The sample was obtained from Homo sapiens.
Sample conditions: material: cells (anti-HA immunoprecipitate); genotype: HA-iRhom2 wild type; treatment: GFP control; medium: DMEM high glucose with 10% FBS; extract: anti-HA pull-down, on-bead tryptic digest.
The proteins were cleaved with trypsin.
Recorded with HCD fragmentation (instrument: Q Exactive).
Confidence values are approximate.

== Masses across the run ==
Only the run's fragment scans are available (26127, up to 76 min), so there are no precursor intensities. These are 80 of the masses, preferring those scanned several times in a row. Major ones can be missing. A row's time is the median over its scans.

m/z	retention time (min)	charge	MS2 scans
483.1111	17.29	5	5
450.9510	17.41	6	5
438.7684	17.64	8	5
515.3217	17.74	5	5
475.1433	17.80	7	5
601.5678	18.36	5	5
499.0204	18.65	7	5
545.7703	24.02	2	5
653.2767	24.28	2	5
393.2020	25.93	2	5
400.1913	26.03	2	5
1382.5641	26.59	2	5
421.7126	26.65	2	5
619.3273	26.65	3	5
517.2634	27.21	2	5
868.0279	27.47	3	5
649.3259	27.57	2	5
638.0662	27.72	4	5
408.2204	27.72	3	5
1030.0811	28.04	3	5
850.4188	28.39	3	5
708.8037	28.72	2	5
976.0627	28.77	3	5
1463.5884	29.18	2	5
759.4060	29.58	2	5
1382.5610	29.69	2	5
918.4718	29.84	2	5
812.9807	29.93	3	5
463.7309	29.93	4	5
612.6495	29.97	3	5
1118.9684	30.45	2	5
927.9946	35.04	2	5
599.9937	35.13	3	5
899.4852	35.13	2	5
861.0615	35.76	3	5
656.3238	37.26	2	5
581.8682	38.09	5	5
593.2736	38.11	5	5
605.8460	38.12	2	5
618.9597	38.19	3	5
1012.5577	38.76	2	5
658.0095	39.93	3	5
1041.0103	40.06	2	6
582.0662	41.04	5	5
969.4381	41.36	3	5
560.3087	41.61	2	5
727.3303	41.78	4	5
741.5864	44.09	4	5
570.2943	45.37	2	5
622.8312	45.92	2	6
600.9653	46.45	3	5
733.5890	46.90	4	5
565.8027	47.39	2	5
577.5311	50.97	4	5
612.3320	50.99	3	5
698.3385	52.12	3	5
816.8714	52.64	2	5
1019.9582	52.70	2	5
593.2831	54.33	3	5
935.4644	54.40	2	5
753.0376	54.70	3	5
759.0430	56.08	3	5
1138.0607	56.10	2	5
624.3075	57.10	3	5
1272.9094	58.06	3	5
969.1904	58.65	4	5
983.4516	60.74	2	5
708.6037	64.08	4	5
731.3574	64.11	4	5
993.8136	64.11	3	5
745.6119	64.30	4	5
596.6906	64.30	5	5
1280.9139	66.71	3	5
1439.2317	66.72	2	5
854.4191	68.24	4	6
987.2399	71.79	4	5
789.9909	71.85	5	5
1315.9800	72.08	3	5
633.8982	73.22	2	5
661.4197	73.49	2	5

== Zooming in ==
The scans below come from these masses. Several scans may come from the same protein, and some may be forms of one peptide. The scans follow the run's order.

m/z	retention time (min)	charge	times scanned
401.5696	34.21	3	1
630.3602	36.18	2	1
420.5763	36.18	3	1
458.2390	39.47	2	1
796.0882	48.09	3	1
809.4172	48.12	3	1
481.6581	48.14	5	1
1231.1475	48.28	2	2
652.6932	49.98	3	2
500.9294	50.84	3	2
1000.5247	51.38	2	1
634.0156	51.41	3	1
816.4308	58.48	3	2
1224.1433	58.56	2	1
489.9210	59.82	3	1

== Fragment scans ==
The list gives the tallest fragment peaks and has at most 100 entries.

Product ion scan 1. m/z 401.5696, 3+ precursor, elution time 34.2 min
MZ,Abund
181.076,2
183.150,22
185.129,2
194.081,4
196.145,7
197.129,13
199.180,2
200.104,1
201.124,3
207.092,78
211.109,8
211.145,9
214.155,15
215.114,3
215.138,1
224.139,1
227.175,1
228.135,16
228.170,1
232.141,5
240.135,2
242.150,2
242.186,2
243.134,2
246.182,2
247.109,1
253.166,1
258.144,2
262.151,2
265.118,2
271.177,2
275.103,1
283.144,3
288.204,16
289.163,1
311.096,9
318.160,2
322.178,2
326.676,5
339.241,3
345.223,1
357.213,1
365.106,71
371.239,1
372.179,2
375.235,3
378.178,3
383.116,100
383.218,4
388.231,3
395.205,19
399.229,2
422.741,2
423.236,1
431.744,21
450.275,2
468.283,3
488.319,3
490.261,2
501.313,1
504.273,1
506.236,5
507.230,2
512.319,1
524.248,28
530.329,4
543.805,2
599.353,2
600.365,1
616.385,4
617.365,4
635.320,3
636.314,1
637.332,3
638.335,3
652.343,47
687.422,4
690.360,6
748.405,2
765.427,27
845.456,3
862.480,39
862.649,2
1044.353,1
Best candidate: VQIPLKEYGR [99%]
Protein: Inactive rhomboid protein 2 (RHBDF2, Q6PJF5)
What each peak is:
y5: 652.34
y7: 862.48
y4: 524.25
y6: 765.43
y7 2+: 431.74
y3: 395.21
b2: 228.14
b2-NH3: 211.11
y2: 232.14
y4-H2O: 506.24
y5 2+: 326.68
y6 2+: 383.22
y3-NH3: 378.18
y7-NH3: 845.46
y2-NH3: 215.11
int. PLKE: 468.28
y5-NH3: 635.32
int. PLK: 339.24
y5-NH3 2+: 318.16
y6-NH3: 748.41
y7-H2O 2+: 422.74
y9-NH3 2+: 543.81

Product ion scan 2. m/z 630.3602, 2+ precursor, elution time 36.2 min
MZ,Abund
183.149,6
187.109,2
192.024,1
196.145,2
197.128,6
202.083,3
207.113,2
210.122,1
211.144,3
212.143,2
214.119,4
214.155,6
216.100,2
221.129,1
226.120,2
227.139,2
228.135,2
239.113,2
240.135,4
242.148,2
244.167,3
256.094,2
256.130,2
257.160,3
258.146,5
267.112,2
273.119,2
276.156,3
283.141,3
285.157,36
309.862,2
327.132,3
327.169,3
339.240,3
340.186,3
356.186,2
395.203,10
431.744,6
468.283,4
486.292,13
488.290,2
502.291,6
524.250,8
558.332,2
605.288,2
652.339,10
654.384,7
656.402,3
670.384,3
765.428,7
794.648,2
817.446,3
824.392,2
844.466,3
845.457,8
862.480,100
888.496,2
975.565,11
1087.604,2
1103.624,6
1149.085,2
Compared with scan 1, the neutral mass is about 57.02 Da heavier. Shared peaks include that scan's y3, y4, y5, y6, y7 and y7 2+. Moved by the same mass: scan 1's b2 to 285.16 (b3 here).
Best candidate: GVQIPLKEYGR [99%]
Protein: Inactive rhomboid protein 2 (RHBDF2, Q6PJF5)
What each peak is:
y7: 862.48
b3: 285.16
y8: 975.57
y3: 395.20
y5: 652.34
y7-NH3: 845.46
y4: 524.25
y6: 765.43
int. IP-CO: 183.15
y7 2+: 431.74
y9: 1103.62
int. KE: 258.15
int. KE-H2O: 240.14
int. PLKE: 468.28
int. PLK: 339.24
int. IP: 211.14
a3: 257.16
y7-H2O: 844.47
int. VQ: 228.14
y8 2+: 488.29

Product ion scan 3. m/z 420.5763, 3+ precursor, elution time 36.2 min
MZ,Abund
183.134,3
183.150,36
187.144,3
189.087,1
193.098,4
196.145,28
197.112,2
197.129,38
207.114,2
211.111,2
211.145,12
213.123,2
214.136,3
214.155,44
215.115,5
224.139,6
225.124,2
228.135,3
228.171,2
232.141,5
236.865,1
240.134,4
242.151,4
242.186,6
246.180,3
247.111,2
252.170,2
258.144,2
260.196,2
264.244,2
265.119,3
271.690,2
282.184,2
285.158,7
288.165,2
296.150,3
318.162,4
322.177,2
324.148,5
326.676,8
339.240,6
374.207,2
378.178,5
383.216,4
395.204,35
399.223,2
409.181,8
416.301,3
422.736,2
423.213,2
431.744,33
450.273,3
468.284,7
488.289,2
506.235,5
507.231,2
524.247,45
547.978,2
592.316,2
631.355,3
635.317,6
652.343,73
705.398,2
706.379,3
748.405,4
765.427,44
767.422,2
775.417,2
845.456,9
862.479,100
Same neutral mass as scan 2, in a different charge state and at about the same time. The peaks in common include that scan's b3, y3, y4, y5, y6, y7, y7 2+ and y8 2+.
Best candidate: GVQIPLKEYGR [99%]
Protein: Inactive rhomboid protein 2 (RHBDF2, Q6PJF5)
What each peak is:
y7: 862.48
y5: 652.34
y4: 524.25
int. QI-CO: 214.16
y6: 765.43
int. IP-CO: 183.15
y3: 395.20
y7 2+: 431.74
int. IP: 211.15
y7-NH3: 845.46
y5 2+: 326.68
int. PLKE: 468.28
b3: 285.16
y5-NH3: 635.32
int. LK: 242.19
int. PLK: 339.24
y3-NH3: 378.18
y4-H2O: 506.24
y2: 232.14
y2-NH3: 215.12
y6 2+: 383.22
y5-NH3 2+: 318.16
int. KE-H2O: 240.13
y6-NH3: 748.41
int. QI: 242.15
int. VQ: 228.14
y8 2+: 488.29
int. KE: 258.14
y7-H2O 2+: 422.74

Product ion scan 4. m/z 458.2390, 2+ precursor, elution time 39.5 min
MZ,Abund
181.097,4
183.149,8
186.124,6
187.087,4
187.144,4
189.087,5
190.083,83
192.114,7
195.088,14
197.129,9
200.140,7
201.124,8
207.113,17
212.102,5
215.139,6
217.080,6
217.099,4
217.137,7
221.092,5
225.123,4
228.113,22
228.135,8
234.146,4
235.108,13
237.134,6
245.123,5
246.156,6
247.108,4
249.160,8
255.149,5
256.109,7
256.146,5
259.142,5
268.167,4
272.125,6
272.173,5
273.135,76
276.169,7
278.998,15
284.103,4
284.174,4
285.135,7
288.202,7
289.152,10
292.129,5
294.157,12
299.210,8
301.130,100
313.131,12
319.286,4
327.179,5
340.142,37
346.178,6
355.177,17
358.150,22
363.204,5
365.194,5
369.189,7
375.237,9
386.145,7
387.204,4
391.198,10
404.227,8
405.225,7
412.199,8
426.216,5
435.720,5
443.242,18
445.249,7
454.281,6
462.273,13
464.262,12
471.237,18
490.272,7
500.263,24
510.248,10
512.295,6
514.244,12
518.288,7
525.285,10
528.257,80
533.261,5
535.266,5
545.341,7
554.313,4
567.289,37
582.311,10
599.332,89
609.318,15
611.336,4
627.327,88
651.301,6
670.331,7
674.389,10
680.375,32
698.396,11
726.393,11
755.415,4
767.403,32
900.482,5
Best candidate: HYGLGVVGN [98%]
Protein: Inactive rhomboid protein 2 (RHBDF2, Q6PJF5)
What each peak is:
b2: 301.13
a6: 599.33
b6: 627.33
y2: 190.08
b5: 528.26
a2: 273.14
b3-H2O: 340.14
a5: 500.26
b3: 358.15
a4: 443.24
b4: 471.24
b6-H2O: 609.32
a7: 698.40
b7: 726.39
b5-H2O: 510.25
y3: 289.15
int. YGLG: 391.20
int. GLG: 228.14
y5: 445.25
y3-NH3: 272.13
int. YG: 221.09

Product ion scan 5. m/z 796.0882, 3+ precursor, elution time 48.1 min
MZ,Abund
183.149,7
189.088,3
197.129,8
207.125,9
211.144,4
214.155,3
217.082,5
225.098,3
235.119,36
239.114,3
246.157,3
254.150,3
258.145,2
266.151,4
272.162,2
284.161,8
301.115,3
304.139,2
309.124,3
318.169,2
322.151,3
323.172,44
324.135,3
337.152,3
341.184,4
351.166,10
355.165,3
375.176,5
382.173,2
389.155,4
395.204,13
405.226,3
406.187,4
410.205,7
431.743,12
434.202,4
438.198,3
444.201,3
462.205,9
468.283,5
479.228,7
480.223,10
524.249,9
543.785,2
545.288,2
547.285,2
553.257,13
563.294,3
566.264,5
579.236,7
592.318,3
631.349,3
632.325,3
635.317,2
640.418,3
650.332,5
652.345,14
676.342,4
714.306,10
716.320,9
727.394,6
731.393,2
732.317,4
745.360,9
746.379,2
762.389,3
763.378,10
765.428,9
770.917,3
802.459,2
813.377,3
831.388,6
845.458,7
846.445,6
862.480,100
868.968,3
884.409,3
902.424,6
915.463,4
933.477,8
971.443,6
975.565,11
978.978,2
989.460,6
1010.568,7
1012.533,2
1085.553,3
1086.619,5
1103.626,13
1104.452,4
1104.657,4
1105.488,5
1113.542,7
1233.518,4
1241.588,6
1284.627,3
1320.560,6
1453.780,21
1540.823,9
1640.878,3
Relative to scan 3, this peptide measures about 1126.54 Da heavier. Shared peaks include that scan's y3, y4, y5, y6, y7 and y7 2+.
Best candidate: GIPHSASPVSPD[-18.0106]GVQIPLKEYGR [85%]; else other [15%]
Protein: Inactive rhomboid protein 2 (RHBDF2, Q6PJF5)
What each peak is:
y7: 862.48
y13: 1453.78
y5: 652.35
y3: 395.20
y9: 1103.63
y7 2+: 431.74
y8: 975.57
int. PD[-18.0106]GV: 351.17
int. PHSAS: 480.22
y14: 1540.82
y4: 524.25
y6: 765.43
b10: 933.48
int. SPV: 284.16
int. PD[-18.0106]GVQ: 479.23
y7-NH3: 845.46
y13 2+: 727.39
b9: 846.45
b7: 650.33
int. PLKE: 468.28
int. SPV-H2O: 266.15
b10-H2O: 915.46
y14 2+: 770.92
y16 2+: 868.97
b4: 405.23
int. PHS: 322.15
int. PLKEY: 631.35
b7-H2O: 632.33
b6: 563.29
y14-NH3 2+: 762.39
y5-NH3: 635.32
int. D[-18.0106]GVQ: 382.17
b11-H2O: 1012.53
int. PHS-H2O: 304.14
b6-H2O: 545.29

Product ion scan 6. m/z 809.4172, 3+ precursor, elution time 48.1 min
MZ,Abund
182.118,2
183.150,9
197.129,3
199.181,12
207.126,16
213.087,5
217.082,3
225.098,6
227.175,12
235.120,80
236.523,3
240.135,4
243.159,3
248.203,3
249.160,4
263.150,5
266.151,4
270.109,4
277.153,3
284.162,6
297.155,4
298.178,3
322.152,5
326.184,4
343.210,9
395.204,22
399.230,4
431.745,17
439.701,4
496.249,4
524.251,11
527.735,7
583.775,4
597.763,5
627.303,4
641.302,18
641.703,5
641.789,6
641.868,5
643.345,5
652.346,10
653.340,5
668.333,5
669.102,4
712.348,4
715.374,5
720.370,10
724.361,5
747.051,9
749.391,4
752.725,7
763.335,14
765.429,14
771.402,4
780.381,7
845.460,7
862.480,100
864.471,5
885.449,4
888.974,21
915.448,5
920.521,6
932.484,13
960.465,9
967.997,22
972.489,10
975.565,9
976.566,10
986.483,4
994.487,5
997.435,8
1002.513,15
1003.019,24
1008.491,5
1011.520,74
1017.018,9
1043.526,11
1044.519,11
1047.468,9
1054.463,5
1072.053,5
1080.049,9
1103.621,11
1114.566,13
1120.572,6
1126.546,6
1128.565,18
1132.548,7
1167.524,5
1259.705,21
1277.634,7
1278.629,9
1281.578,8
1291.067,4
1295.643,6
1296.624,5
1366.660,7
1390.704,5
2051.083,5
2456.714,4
Relative to scan 5, the neutral mass is about 39.99 Da heavier. Shared peaks include scan 5's y3, y4, y5, y6, y7, y7 2+, y8 and y9. Shifted by that mass, divided by the ion's charge: scan 5's y16 2+ to 888.97.
Best candidate: GIPHSASPVSPDGVQIPLKEYGR with a sodium ion in place of a proton (+21.982 Da) (unlocalised) [90%]
Protein: Inactive rhomboid protein 2 (RHBDF2, Q6PJF5)
What each peak is:
y7: 862.48
int. PH: 235.12
y19 2+: 1011.52
y19-NH3 2+: 1003.02
y3: 395.20
y18 2+: 968.00
y16 2+: 888.97
y11: 1259.71
y21 2+: 1128.57
y7 2+: 431.75
int. PH-CO: 207.13
y19-H2O 2+: 1002.51
y6: 765.43
y17 2+: 932.48
y9: 1103.62
y4: 524.25
y20 3+: 720.37
y5: 652.35
y8 isotope: 976.57
y20 2+: 1080.05
y8: 975.57
y7-NH3: 845.46
y21 3+: 752.73
int. SPV: 284.16
int. HS: 225.10
int. PHS: 322.15
int. SPV-H2O: 266.15
int. PV: 197.13

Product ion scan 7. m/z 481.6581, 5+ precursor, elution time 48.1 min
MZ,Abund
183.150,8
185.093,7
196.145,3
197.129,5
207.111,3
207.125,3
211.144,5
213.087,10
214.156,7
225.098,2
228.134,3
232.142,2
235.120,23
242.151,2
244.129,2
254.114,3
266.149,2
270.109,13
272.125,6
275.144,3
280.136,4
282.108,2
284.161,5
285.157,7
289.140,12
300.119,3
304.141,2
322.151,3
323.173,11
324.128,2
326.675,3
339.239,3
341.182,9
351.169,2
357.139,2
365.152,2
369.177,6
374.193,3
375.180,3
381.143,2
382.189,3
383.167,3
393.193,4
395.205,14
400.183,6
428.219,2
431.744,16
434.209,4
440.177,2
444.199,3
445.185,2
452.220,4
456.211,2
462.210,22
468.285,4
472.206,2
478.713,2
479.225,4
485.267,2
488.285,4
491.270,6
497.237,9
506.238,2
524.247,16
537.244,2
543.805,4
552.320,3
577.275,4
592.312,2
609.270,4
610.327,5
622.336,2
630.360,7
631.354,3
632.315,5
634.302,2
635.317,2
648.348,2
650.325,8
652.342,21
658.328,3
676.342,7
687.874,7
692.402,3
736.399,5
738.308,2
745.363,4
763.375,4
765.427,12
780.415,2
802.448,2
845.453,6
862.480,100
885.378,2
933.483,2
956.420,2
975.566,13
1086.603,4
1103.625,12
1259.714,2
Against scan 5, the neutral mass is about 18.01 Da heavier. The peaks in common include that scan's y3, y4, y5, y6, y7, y7 2+, y8 and y9. Moved by the same mass, divided by the ion's charge: that scan's y13 2+ to 736.40.
Best candidate: GIPHSASPVSPDGVQIPLKEYGR [99%]
Protein: Inactive rhomboid protein 2 (RHBDF2, Q6PJF5)
What each peak is:
y7: 862.48
int. PH: 235.12
y5: 652.34
y7 2+: 431.74
y4: 524.25
y3: 395.21
int. PDG: 270.11
y8: 975.57
y9: 1103.63
y6: 765.43
int. PD: 213.09
int. PDGVQ: 497.24
b7: 650.33
int. IP-CO: 183.15
int. GVQ: 285.16
y12 2+: 687.87
y11 2+: 630.36
int. QI-CO: 214.16
int. SP: 185.09
y7-NH3: 845.45
int. DGV: 272.13
y13 3+: 491.27
int. DGVQ: 400.18
int. PDGV: 369.18
b7-H2O: 632.32
int. PV: 197.13
y13 2+: 736.40
int. SPV: 284.16
int. IP: 211.14
y9-NH3: 1086.60
y9-NH3 2+: 543.81
int. PLKE: 468.29
y8 2+: 488.29
int. PHSASP: 577.28
b8 2+: 374.19
int. PHS: 322.15
int. PH-CO: 207.13
int. PLK: 339.24
int. SPD: 300.12
int. VQ: 228.13
y5 2+: 326.68
y9 2+: 552.32
y4-NH3 2+: 254.11
int. HSAS: 383.17
a7: 622.34
y11: 1259.71
int. PHS-H2O: 304.14
b10: 933.48
y5-NH3: 635.32
int. SPDG: 357.14
y2: 232.14
int. QI: 242.15
int. SPV-H2O: 266.15
int. HS: 225.10
y4-H2O: 506.24
int. SPD-H2O: 282.11

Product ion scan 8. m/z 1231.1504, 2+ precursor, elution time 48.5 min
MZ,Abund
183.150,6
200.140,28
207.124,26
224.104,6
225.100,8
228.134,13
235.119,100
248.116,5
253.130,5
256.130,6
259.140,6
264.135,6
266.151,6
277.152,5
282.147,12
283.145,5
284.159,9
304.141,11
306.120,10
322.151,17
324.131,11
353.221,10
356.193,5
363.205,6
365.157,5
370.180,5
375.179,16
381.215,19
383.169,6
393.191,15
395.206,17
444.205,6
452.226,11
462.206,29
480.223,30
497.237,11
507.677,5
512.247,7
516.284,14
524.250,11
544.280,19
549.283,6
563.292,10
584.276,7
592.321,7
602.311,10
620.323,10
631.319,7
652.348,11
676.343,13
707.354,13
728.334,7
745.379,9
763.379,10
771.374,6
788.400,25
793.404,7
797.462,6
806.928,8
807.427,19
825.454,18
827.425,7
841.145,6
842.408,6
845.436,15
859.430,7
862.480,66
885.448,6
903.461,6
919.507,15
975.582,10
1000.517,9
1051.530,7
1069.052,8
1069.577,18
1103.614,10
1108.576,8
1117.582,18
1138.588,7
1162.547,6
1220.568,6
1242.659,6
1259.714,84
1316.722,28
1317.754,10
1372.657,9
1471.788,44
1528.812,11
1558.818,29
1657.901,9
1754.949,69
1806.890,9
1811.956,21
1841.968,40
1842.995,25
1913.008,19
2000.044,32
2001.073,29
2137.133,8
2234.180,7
Against scan 7, this peptide measures about 57.03 Da heavier. The peaks in common include scan 7's y3, y4, y5, y7, y9 and y11. Moved by the same mass: scan 7's b7 to 707.35.
Best candidate: [+57.0215]-GIPHSASPVSPDGVQIPLKEYGR [65%]; else other [35%]
Protein: Inactive rhomboid protein 2 (RHBDF2, Q6PJF5), if the peptide is right
What each peak is:
int. PH: 235.12
y11: 1259.71
y16: 1754.95
y7: 862.48
y13: 1471.79
y17: 1841.97
y19: 2000.04
int. PHSAS: 480.22
y14: 1558.82
a2: 200.14
int. PH-CO: 207.12
y18: 1913.01
b11 2+: 544.28
int. PVSP: 381.22
y21 2+: 1117.58
int. PHS: 322.15
y3: 395.21
y7-NH3: 845.44
int. PHSA: 393.19
b7: 707.35
b2: 228.13
int. PDGVQ: 497.24
int. PHS-H2O: 304.14
y4: 524.25
y5: 652.35
y9: 1103.61
b6-H2O: 602.31
b6: 620.32
y19 2+: 1000.52
y15: 1657.90
int. SPV: 284.16
y20 2+: 1069.05
y21-H2O 2+: 1108.58
int. HS: 225.10
y20: 2137.13
y21: 2234.18
a6: 592.32
int. ASP: 256.13
b5: 549.28
b9: 903.46
b9-H2O: 885.45
int. HSAS: 383.17
int. SPV-H2O: 266.15

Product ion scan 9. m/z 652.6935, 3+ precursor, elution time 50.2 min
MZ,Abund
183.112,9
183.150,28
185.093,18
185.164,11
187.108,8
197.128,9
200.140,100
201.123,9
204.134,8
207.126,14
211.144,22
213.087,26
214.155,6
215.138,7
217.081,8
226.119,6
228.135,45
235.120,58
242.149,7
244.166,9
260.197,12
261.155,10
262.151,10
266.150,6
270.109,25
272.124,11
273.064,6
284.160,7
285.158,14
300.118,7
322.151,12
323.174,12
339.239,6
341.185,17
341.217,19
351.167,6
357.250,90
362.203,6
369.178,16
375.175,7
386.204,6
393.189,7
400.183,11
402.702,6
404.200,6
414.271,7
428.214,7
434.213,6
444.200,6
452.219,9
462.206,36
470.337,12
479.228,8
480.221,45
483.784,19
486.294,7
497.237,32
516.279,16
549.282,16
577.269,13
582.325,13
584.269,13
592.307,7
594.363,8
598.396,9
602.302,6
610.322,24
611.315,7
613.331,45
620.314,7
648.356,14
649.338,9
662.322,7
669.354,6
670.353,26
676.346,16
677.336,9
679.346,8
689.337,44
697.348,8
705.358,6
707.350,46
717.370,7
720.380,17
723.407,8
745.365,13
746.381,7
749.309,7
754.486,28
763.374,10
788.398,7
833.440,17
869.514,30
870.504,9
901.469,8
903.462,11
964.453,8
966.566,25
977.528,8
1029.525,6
Best candidate: [+57.0215]-GIPHSASPVSPDGVQIPLK [70%]; else other [30%]
Protein: Inactive rhomboid protein 2 (RHBDF2, Q6PJF5), if the peptide is right
What each peak is:
a2: 200.14
y3: 357.25
b7: 707.35
b2: 228.14
int. PHSAS: 480.22
b7-H2O: 689.34
int. PDGVQ: 497.24
y8: 869.51
y7: 754.49
y9: 966.57
int. PDG: 270.11
int. PDGVQI: 610.32
int. VQI: 341.22
y9 2+: 483.78
int. PDGV: 369.18
b5: 549.28
int. GVQ: 285.16
y4: 470.34
y2: 260.20
int. PHS: 322.15
b9: 903.46
int. DGV: 272.12
int. DGVQ: 400.18
y5: 598.40
int. SPV: 284.16
int. PHSA: 393.19
b6: 620.31
int. SPD: 300.12
y3-H2O: 339.24
int. SPV-H2O: 266.15
b6-H2O: 602.30
b8 2+: 402.70

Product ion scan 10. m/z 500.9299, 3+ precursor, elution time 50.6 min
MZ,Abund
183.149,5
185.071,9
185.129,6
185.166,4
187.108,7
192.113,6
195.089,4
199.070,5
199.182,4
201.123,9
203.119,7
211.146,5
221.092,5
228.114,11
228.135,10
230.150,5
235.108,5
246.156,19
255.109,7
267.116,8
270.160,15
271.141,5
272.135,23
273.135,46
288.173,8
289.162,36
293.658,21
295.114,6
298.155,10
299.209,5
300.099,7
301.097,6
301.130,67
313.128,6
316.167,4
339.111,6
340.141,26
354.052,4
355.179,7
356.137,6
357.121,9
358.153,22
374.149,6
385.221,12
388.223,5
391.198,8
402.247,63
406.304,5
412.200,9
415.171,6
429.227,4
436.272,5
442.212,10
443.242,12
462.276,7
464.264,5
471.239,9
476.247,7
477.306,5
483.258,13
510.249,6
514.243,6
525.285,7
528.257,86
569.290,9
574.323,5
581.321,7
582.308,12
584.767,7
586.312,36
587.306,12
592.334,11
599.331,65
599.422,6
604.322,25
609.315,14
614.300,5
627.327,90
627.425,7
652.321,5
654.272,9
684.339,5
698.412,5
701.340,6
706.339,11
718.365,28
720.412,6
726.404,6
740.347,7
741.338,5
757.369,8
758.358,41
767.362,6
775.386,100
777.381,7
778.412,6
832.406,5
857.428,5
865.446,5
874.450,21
Against scan 4, the neutral mass is about 585.30 Da heavier. Shared peaks include scan 4's b2, b3, b4, b5 and b6. Shifted by that mass: scan 4's y2 to 775.39 (y6 here), y3 to 874.45 (y7 here).
Best candidate: HYGLGVVGNW[+15.9949]LNR [90%]
Protein: Inactive rhomboid protein 2 (RHBDF2, Q6PJF5)
What each peak is:
y6: 775.39
b6: 627.33
b5: 528.26
b2: 301.13
a6: 599.33
y3: 402.25
a2: 273.14
y6-NH3: 758.36
y2: 289.16
y4-H2O: 586.31
y5: 718.37
b3-H2O: 340.14
y4: 604.32
y2-NH3: 272.14
b3: 358.15
y7: 874.45
b6-H2O: 609.32
y3-NH3: 385.22
a4: 443.24
int. LN: 228.14
b4: 471.24
int. W[+15.9949]L-CO: 288.17
int. YGLG: 391.20
int. GNW[+15.9949]: 374.15
y5-NH3: 701.34
b5-H2O: 510.25
int. YG: 221.09
y7-NH3: 857.43
int. VGN: 271.14
int. W[+15.9949]L: 316.17

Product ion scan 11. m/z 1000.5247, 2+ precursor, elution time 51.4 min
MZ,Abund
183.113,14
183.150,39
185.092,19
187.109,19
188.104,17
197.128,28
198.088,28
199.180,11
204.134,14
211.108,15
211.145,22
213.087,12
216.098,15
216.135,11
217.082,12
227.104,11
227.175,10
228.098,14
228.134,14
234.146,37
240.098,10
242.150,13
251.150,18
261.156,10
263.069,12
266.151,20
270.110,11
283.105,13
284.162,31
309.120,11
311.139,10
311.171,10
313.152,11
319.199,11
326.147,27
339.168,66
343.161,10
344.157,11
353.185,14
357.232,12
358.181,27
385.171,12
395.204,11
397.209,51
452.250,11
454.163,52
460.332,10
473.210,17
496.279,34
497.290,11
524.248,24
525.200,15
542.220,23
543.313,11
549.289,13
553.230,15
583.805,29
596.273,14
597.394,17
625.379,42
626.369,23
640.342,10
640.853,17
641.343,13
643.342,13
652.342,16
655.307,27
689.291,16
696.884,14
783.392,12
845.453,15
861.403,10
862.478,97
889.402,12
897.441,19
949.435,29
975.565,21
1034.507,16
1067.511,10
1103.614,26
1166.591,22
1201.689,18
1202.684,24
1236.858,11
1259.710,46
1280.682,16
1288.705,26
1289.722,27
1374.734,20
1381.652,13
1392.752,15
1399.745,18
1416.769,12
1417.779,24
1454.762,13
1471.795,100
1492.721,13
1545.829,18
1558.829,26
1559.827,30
Compared with scan 7, the neutral mass is about 404.22 Da lighter. Shared peaks include that scan's y3, y4, y5, y7, y8, y9 and y11.
Best candidate: SASPVSPDGVQIPLKEYGR [99%]
Protein: Inactive rhomboid protein 2 (RHBDF2, Q6PJF5)
What each peak is:
y13: 1471.80
y7: 862.48
y11: 1259.71
int. SPV: 284.16
y14 isotope: 1559.83
y9: 1103.61
y14: 1558.83
y10: 1202.68
y4: 524.25
y8: 975.57
int. SPV-H2O: 266.15
y12: 1374.73
b10: 897.44
y5: 652.34
y7-NH3: 845.45
b3-H2O: 228.10
y13-NH3: 1454.76
y3: 395.20
int. PDG: 270.11
y9-H2O 2+: 543.31
b4: 343.16

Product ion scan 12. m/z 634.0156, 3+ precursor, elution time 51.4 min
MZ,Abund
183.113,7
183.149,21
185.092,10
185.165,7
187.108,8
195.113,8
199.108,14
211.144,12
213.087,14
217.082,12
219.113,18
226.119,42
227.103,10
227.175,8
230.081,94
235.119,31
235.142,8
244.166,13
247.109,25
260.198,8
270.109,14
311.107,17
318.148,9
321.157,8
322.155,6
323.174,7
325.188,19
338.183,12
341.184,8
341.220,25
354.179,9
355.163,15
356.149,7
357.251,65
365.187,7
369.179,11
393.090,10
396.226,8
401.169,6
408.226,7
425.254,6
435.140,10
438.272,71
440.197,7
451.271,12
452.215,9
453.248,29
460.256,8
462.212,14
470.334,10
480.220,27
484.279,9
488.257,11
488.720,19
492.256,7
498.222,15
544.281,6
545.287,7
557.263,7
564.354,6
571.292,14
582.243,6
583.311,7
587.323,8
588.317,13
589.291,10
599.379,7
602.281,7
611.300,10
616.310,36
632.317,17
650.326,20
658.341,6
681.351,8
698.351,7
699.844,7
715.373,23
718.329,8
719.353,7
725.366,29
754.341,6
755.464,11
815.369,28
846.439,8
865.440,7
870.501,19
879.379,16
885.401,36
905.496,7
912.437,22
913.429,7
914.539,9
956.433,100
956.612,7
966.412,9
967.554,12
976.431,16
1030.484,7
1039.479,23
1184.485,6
Compared with scan 5, this peptide measures about 486.22 Da lighter. The peaks in common include scan 5's b7 and b9. Moved by the same mass, divided by the ion's charge: that scan's y13 to 967.55 (y9 here), y13 2+ to 484.28 (y9 2+ here).
Best candidate: GIPHSASPVSPDGVQ[+0.9840]IPLK [99%]
Protein: Inactive rhomboid protein 2 (RHBDF2, Q6PJF5)
What each peak is:
y3: 357.25
b7: 650.33
y8: 870.50
b7-H2O: 632.32
y9: 967.55
y7: 755.46
y4: 470.33
y9 2+: 484.28
y2: 260.20
b9: 846.44
y5: 599.38
b8-H2O 2+: 365.19
b6-H2O: 545.29
b5: 492.26

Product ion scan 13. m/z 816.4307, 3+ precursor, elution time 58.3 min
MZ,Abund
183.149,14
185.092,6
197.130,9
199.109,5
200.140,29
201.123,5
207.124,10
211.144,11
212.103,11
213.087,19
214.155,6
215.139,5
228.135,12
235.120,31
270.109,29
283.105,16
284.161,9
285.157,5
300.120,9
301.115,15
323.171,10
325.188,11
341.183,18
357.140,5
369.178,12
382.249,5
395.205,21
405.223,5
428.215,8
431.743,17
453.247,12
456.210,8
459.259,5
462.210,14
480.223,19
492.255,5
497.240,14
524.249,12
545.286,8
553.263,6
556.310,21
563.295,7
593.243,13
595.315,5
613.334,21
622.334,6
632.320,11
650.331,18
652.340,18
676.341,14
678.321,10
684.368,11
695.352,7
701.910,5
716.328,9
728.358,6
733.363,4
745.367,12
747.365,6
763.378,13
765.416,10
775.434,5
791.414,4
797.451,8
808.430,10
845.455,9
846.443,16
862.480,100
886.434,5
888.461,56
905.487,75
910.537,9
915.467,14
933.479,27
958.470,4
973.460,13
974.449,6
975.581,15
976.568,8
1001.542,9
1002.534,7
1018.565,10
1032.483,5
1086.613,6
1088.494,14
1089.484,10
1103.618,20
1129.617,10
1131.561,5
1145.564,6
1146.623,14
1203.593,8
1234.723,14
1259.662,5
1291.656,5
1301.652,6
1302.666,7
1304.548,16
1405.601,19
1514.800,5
Against scan 7, the neutral mass is about 43.02 Da heavier. The peaks in common include that scan's b7, b10, y3 and y4. Moved by the same mass, divided by the ion's charge: scan 7's y5 to 695.35, y6 to 808.43, y7 to 905.49, y7 2+ to 453.25, y8 to 1018.57.
Best candidate: GIPHSASPVSPDGVQIPLK[+43.0058]EYGR [90%]
Protein: Inactive rhomboid protein 2 (RHBDF2, Q6PJF5)
What each peak is:
y7: 905.49
y7-NH3: 888.46
int. PDG: 270.11
b10: 933.48
y3: 395.21
int. PHSAS: 480.22
b7: 650.33
b9: 846.44
b10-H2O: 915.47
int. PDGVQ: 497.24
y9: 1146.62
b16-NH3 2+: 763.38
int. PDGV: 369.18
y4: 524.25
y7 2+: 453.25
b7-H2O: 632.32
y5-NH3: 678.32
y6: 808.43
y8: 1018.57
y9-NH3: 1129.62
y8-NH3: 1001.54
int. SPV: 284.16
int. SPD: 300.12
b6-H2O: 545.29
b14 isotope: 1302.67
b6: 563.30
y5: 695.35
b12: 1145.56
b14: 1301.65
int. PVSPDG: 553.26
a7: 622.33
b8: 747.37
y13: 1514.80
int. PLK[+43.0058]: 382.25
int. GVQ: 285.16
b4: 405.22
int. SPDG: 357.14
b5: 492.26
y6-NH3: 791.41

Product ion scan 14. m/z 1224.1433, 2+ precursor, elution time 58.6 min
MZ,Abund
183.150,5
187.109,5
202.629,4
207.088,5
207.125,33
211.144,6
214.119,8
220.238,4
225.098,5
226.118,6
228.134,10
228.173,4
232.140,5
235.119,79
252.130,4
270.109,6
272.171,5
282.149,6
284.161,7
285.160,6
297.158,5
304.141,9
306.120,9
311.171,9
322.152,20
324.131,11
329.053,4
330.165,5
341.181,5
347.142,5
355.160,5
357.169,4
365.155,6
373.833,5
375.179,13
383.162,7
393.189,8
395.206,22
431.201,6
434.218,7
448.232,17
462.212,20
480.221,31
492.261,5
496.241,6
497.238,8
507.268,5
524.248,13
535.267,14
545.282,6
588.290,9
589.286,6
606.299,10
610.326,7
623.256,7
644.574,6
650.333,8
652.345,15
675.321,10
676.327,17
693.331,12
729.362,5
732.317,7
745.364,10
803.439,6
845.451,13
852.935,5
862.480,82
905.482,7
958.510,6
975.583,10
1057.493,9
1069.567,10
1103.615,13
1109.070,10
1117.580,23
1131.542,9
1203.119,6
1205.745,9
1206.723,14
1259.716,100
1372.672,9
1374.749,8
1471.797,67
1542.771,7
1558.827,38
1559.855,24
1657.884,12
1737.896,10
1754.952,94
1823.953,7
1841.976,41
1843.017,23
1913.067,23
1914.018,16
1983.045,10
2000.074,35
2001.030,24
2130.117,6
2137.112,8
Compared with scan 7, the neutral mass is about 43.02 Da heavier. The peaks in common include scan 7's y2, y3, y4, y5, y7, y9 and y11. Shifted by that mass: that scan's b7 to 693.33.
Best candidate: [+43.0058]-GIPHSASPVSPDGVQIPLKEYGR [90%]
Protein: Inactive rhomboid protein 2 (RHBDF2, Q6PJF5)
What each peak is:
y11: 1259.72
y16: 1754.95
y7: 862.48
int. PH: 235.12
y13: 1471.80
y17: 1841.98
y14: 1558.83
y19: 2000.07
int. PH-CO: 207.13
int. PHSAS: 480.22
y21 2+: 1117.58
y3: 395.21
int. PHS: 322.15
b4: 448.23
y5: 652.35
b5: 535.27
y4: 524.25
y9: 1103.62
y7-NH3: 845.45
y15: 1657.88
b7: 693.33
int. VQ: 228.13
y16-NH3: 1737.90
b7-H2O: 675.32
y21-NH3 2+: 1109.07
y19-NH3: 1983.05
b6: 606.30
b3: 311.17
b6-H2O: 588.29
int. PHS-H2O: 304.14
y20: 2137.11
b2: 214.12
y12: 1374.75
int. PDGVQ: 497.24
int. PHSA: 393.19
y17-H2O: 1823.95
int. SPV: 284.16
int. PVSPD: 496.24
int. PDG: 270.11
int. IP: 211.14
y2: 232.14
int. HS-H2O: 207.09
a5: 507.27
int. HS: 225.10
int. VS: 187.11
int. IP-CO: 183.15

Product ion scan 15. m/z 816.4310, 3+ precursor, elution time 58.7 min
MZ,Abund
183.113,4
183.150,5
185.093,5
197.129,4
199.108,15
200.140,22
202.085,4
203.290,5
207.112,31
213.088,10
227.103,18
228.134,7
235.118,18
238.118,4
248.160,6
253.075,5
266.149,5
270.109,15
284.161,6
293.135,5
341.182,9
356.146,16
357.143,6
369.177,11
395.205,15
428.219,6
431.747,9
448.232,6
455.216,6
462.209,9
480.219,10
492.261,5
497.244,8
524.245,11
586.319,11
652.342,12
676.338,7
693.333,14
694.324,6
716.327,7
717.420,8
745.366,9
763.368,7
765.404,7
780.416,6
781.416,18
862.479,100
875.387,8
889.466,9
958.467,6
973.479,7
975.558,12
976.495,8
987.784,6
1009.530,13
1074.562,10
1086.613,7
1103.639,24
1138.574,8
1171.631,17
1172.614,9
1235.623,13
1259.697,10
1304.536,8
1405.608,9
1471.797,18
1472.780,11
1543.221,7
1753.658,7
The same neutral mass as scan 14, at another charge and at about the same time. Shared peaks include that scan's b7, y3, y4, y5, y7, y9, y11 and y13.
Best candidate: [+43.0058]-GIPHSASPVSPDGVQIPLKEYGR [75%]; else other [25%]
Protein: Inactive rhomboid protein 2 (RHBDF2, Q6PJF5), if the peptide is right
What each peak is:
y7: 862.48
y9: 1103.64
y13: 1471.80
y3: 395.21
int. PDG: 270.11
b7: 693.33
y8: 975.56
y5: 652.34
int. PDGV: 369.18
y4: 524.25
y11: 1259.70
int. PHSAS: 480.22
y7 2+: 431.75
b9: 889.47
b10: 976.50
y9-NH3: 1086.61
int. SPV: 284.16
b10-H2O: 958.47
b4: 448.23
int. SPDG: 357.14
int. SPV-H2O: 266.15

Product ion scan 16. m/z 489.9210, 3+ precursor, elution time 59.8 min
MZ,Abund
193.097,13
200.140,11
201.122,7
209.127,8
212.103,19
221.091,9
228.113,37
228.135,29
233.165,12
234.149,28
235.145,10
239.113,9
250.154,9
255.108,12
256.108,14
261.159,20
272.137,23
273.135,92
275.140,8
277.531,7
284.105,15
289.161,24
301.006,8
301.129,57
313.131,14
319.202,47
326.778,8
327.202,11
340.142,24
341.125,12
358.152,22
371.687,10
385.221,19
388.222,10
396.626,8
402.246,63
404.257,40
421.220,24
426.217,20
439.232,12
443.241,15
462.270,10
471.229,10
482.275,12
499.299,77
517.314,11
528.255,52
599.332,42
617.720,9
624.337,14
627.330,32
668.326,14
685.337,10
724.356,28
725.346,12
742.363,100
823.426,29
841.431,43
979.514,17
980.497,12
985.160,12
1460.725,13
Against scan 10, this peptide measures about 33.03 Da lighter. Shared peaks include that scan's b2, b3, b4, b5, b6, y2 and y3. Moved by the same mass: scan 10's y5 to 685.34, y6 to 742.36, y7 to 841.43.
Best candidate: HYGLGVVGN[-17.0265]WLNR [65%]; else HYGLGVVGNWLN[-17.0265]R [5%]; else other [30%]
Protein: Inactive rhomboid protein 2 (RHBDF2, Q6PJF5), if the peptide is right
What each peak is for the leading candidate:
y6: 742.36
a2: 273.14
y3: 402.25
b2: 301.13
b5: 528.26
y7: 841.43
a6: 599.33
b6: 627.33
int. LN: 228.14
y2: 289.16
b3-H2O: 340.14
y7 2+: 421.22
y2-NH3: 272.14
b3: 358.15
y3-NH3: 385.22
int. N[-17.0265]W: 284.11
a4: 443.24
int. N[-17.0265]W-CO: 256.11
int. YG-CO: 193.10
y9-NH3: 980.50
int. GN[-17.0265]W: 341.13
y6-NH3: 725.35
int. GLGV: 327.20
int. LN-CO: 200.14
b4: 471.23
y6 2+: 371.69
y5: 685.34
int. YG: 221.09

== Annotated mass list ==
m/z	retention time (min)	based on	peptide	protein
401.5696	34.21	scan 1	VQIPLKEYGR	RHBDF2
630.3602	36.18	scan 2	GVQIPLKEYGR	RHBDF2
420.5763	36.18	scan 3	GVQIPLKEYGR	RHBDF2
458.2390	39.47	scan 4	HYGLGVVGN	RHBDF2
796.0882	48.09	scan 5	GIPHSASPVSPD[-18.0106]GVQIPLKEYGR	RHBDF2
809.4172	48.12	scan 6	GIPHSASPVSPDGVQIPLKEYGR + a sodium ion in place of a proton (+21.982 Da) (site open)	RHBDF2
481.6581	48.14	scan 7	GIPHSASPVSPDGVQIPLKEYGR	RHBDF2
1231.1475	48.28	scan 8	[+57.0215]-GIPHSASPVSPDGVQIPLKEYGR (uncertain)	RHBDF2, if the peptide is right
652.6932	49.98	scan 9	[+57.0215]-GIPHSASPVSPDGVQIPLK (uncertain)	RHBDF2, if the peptide is right
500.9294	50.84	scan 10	HYGLGVVGNW[+15.9949]LNR	RHBDF2
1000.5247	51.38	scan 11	SASPVSPDGVQIPLKEYGR	RHBDF2
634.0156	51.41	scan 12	GIPHSASPVSPDGVQ[+0.9840]IPLK	RHBDF2
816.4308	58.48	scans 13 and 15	GIPHSASPVSPDGVQIPLK[+43.0058]EYGR	RHBDF2
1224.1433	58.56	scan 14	[+43.0058]-GIPHSASPVSPDGVQIPLKEYGR	RHBDF2
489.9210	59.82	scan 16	HYGLGVVGN[-17.0265]WLNR (uncertain)	RHBDF2, if the peptide is right

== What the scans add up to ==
- Scans 1, 2, 3, 4, 5, 6, 7, 10, 11, 12, 13 and 14: 7 peptides of Inactive rhomboid protein 2 (RHBDF2, Q6PJF5). These scans cover residues 319-341 and 368-380 of its 856 residues. Scans 8, 9, 15 and 16 may belong here too.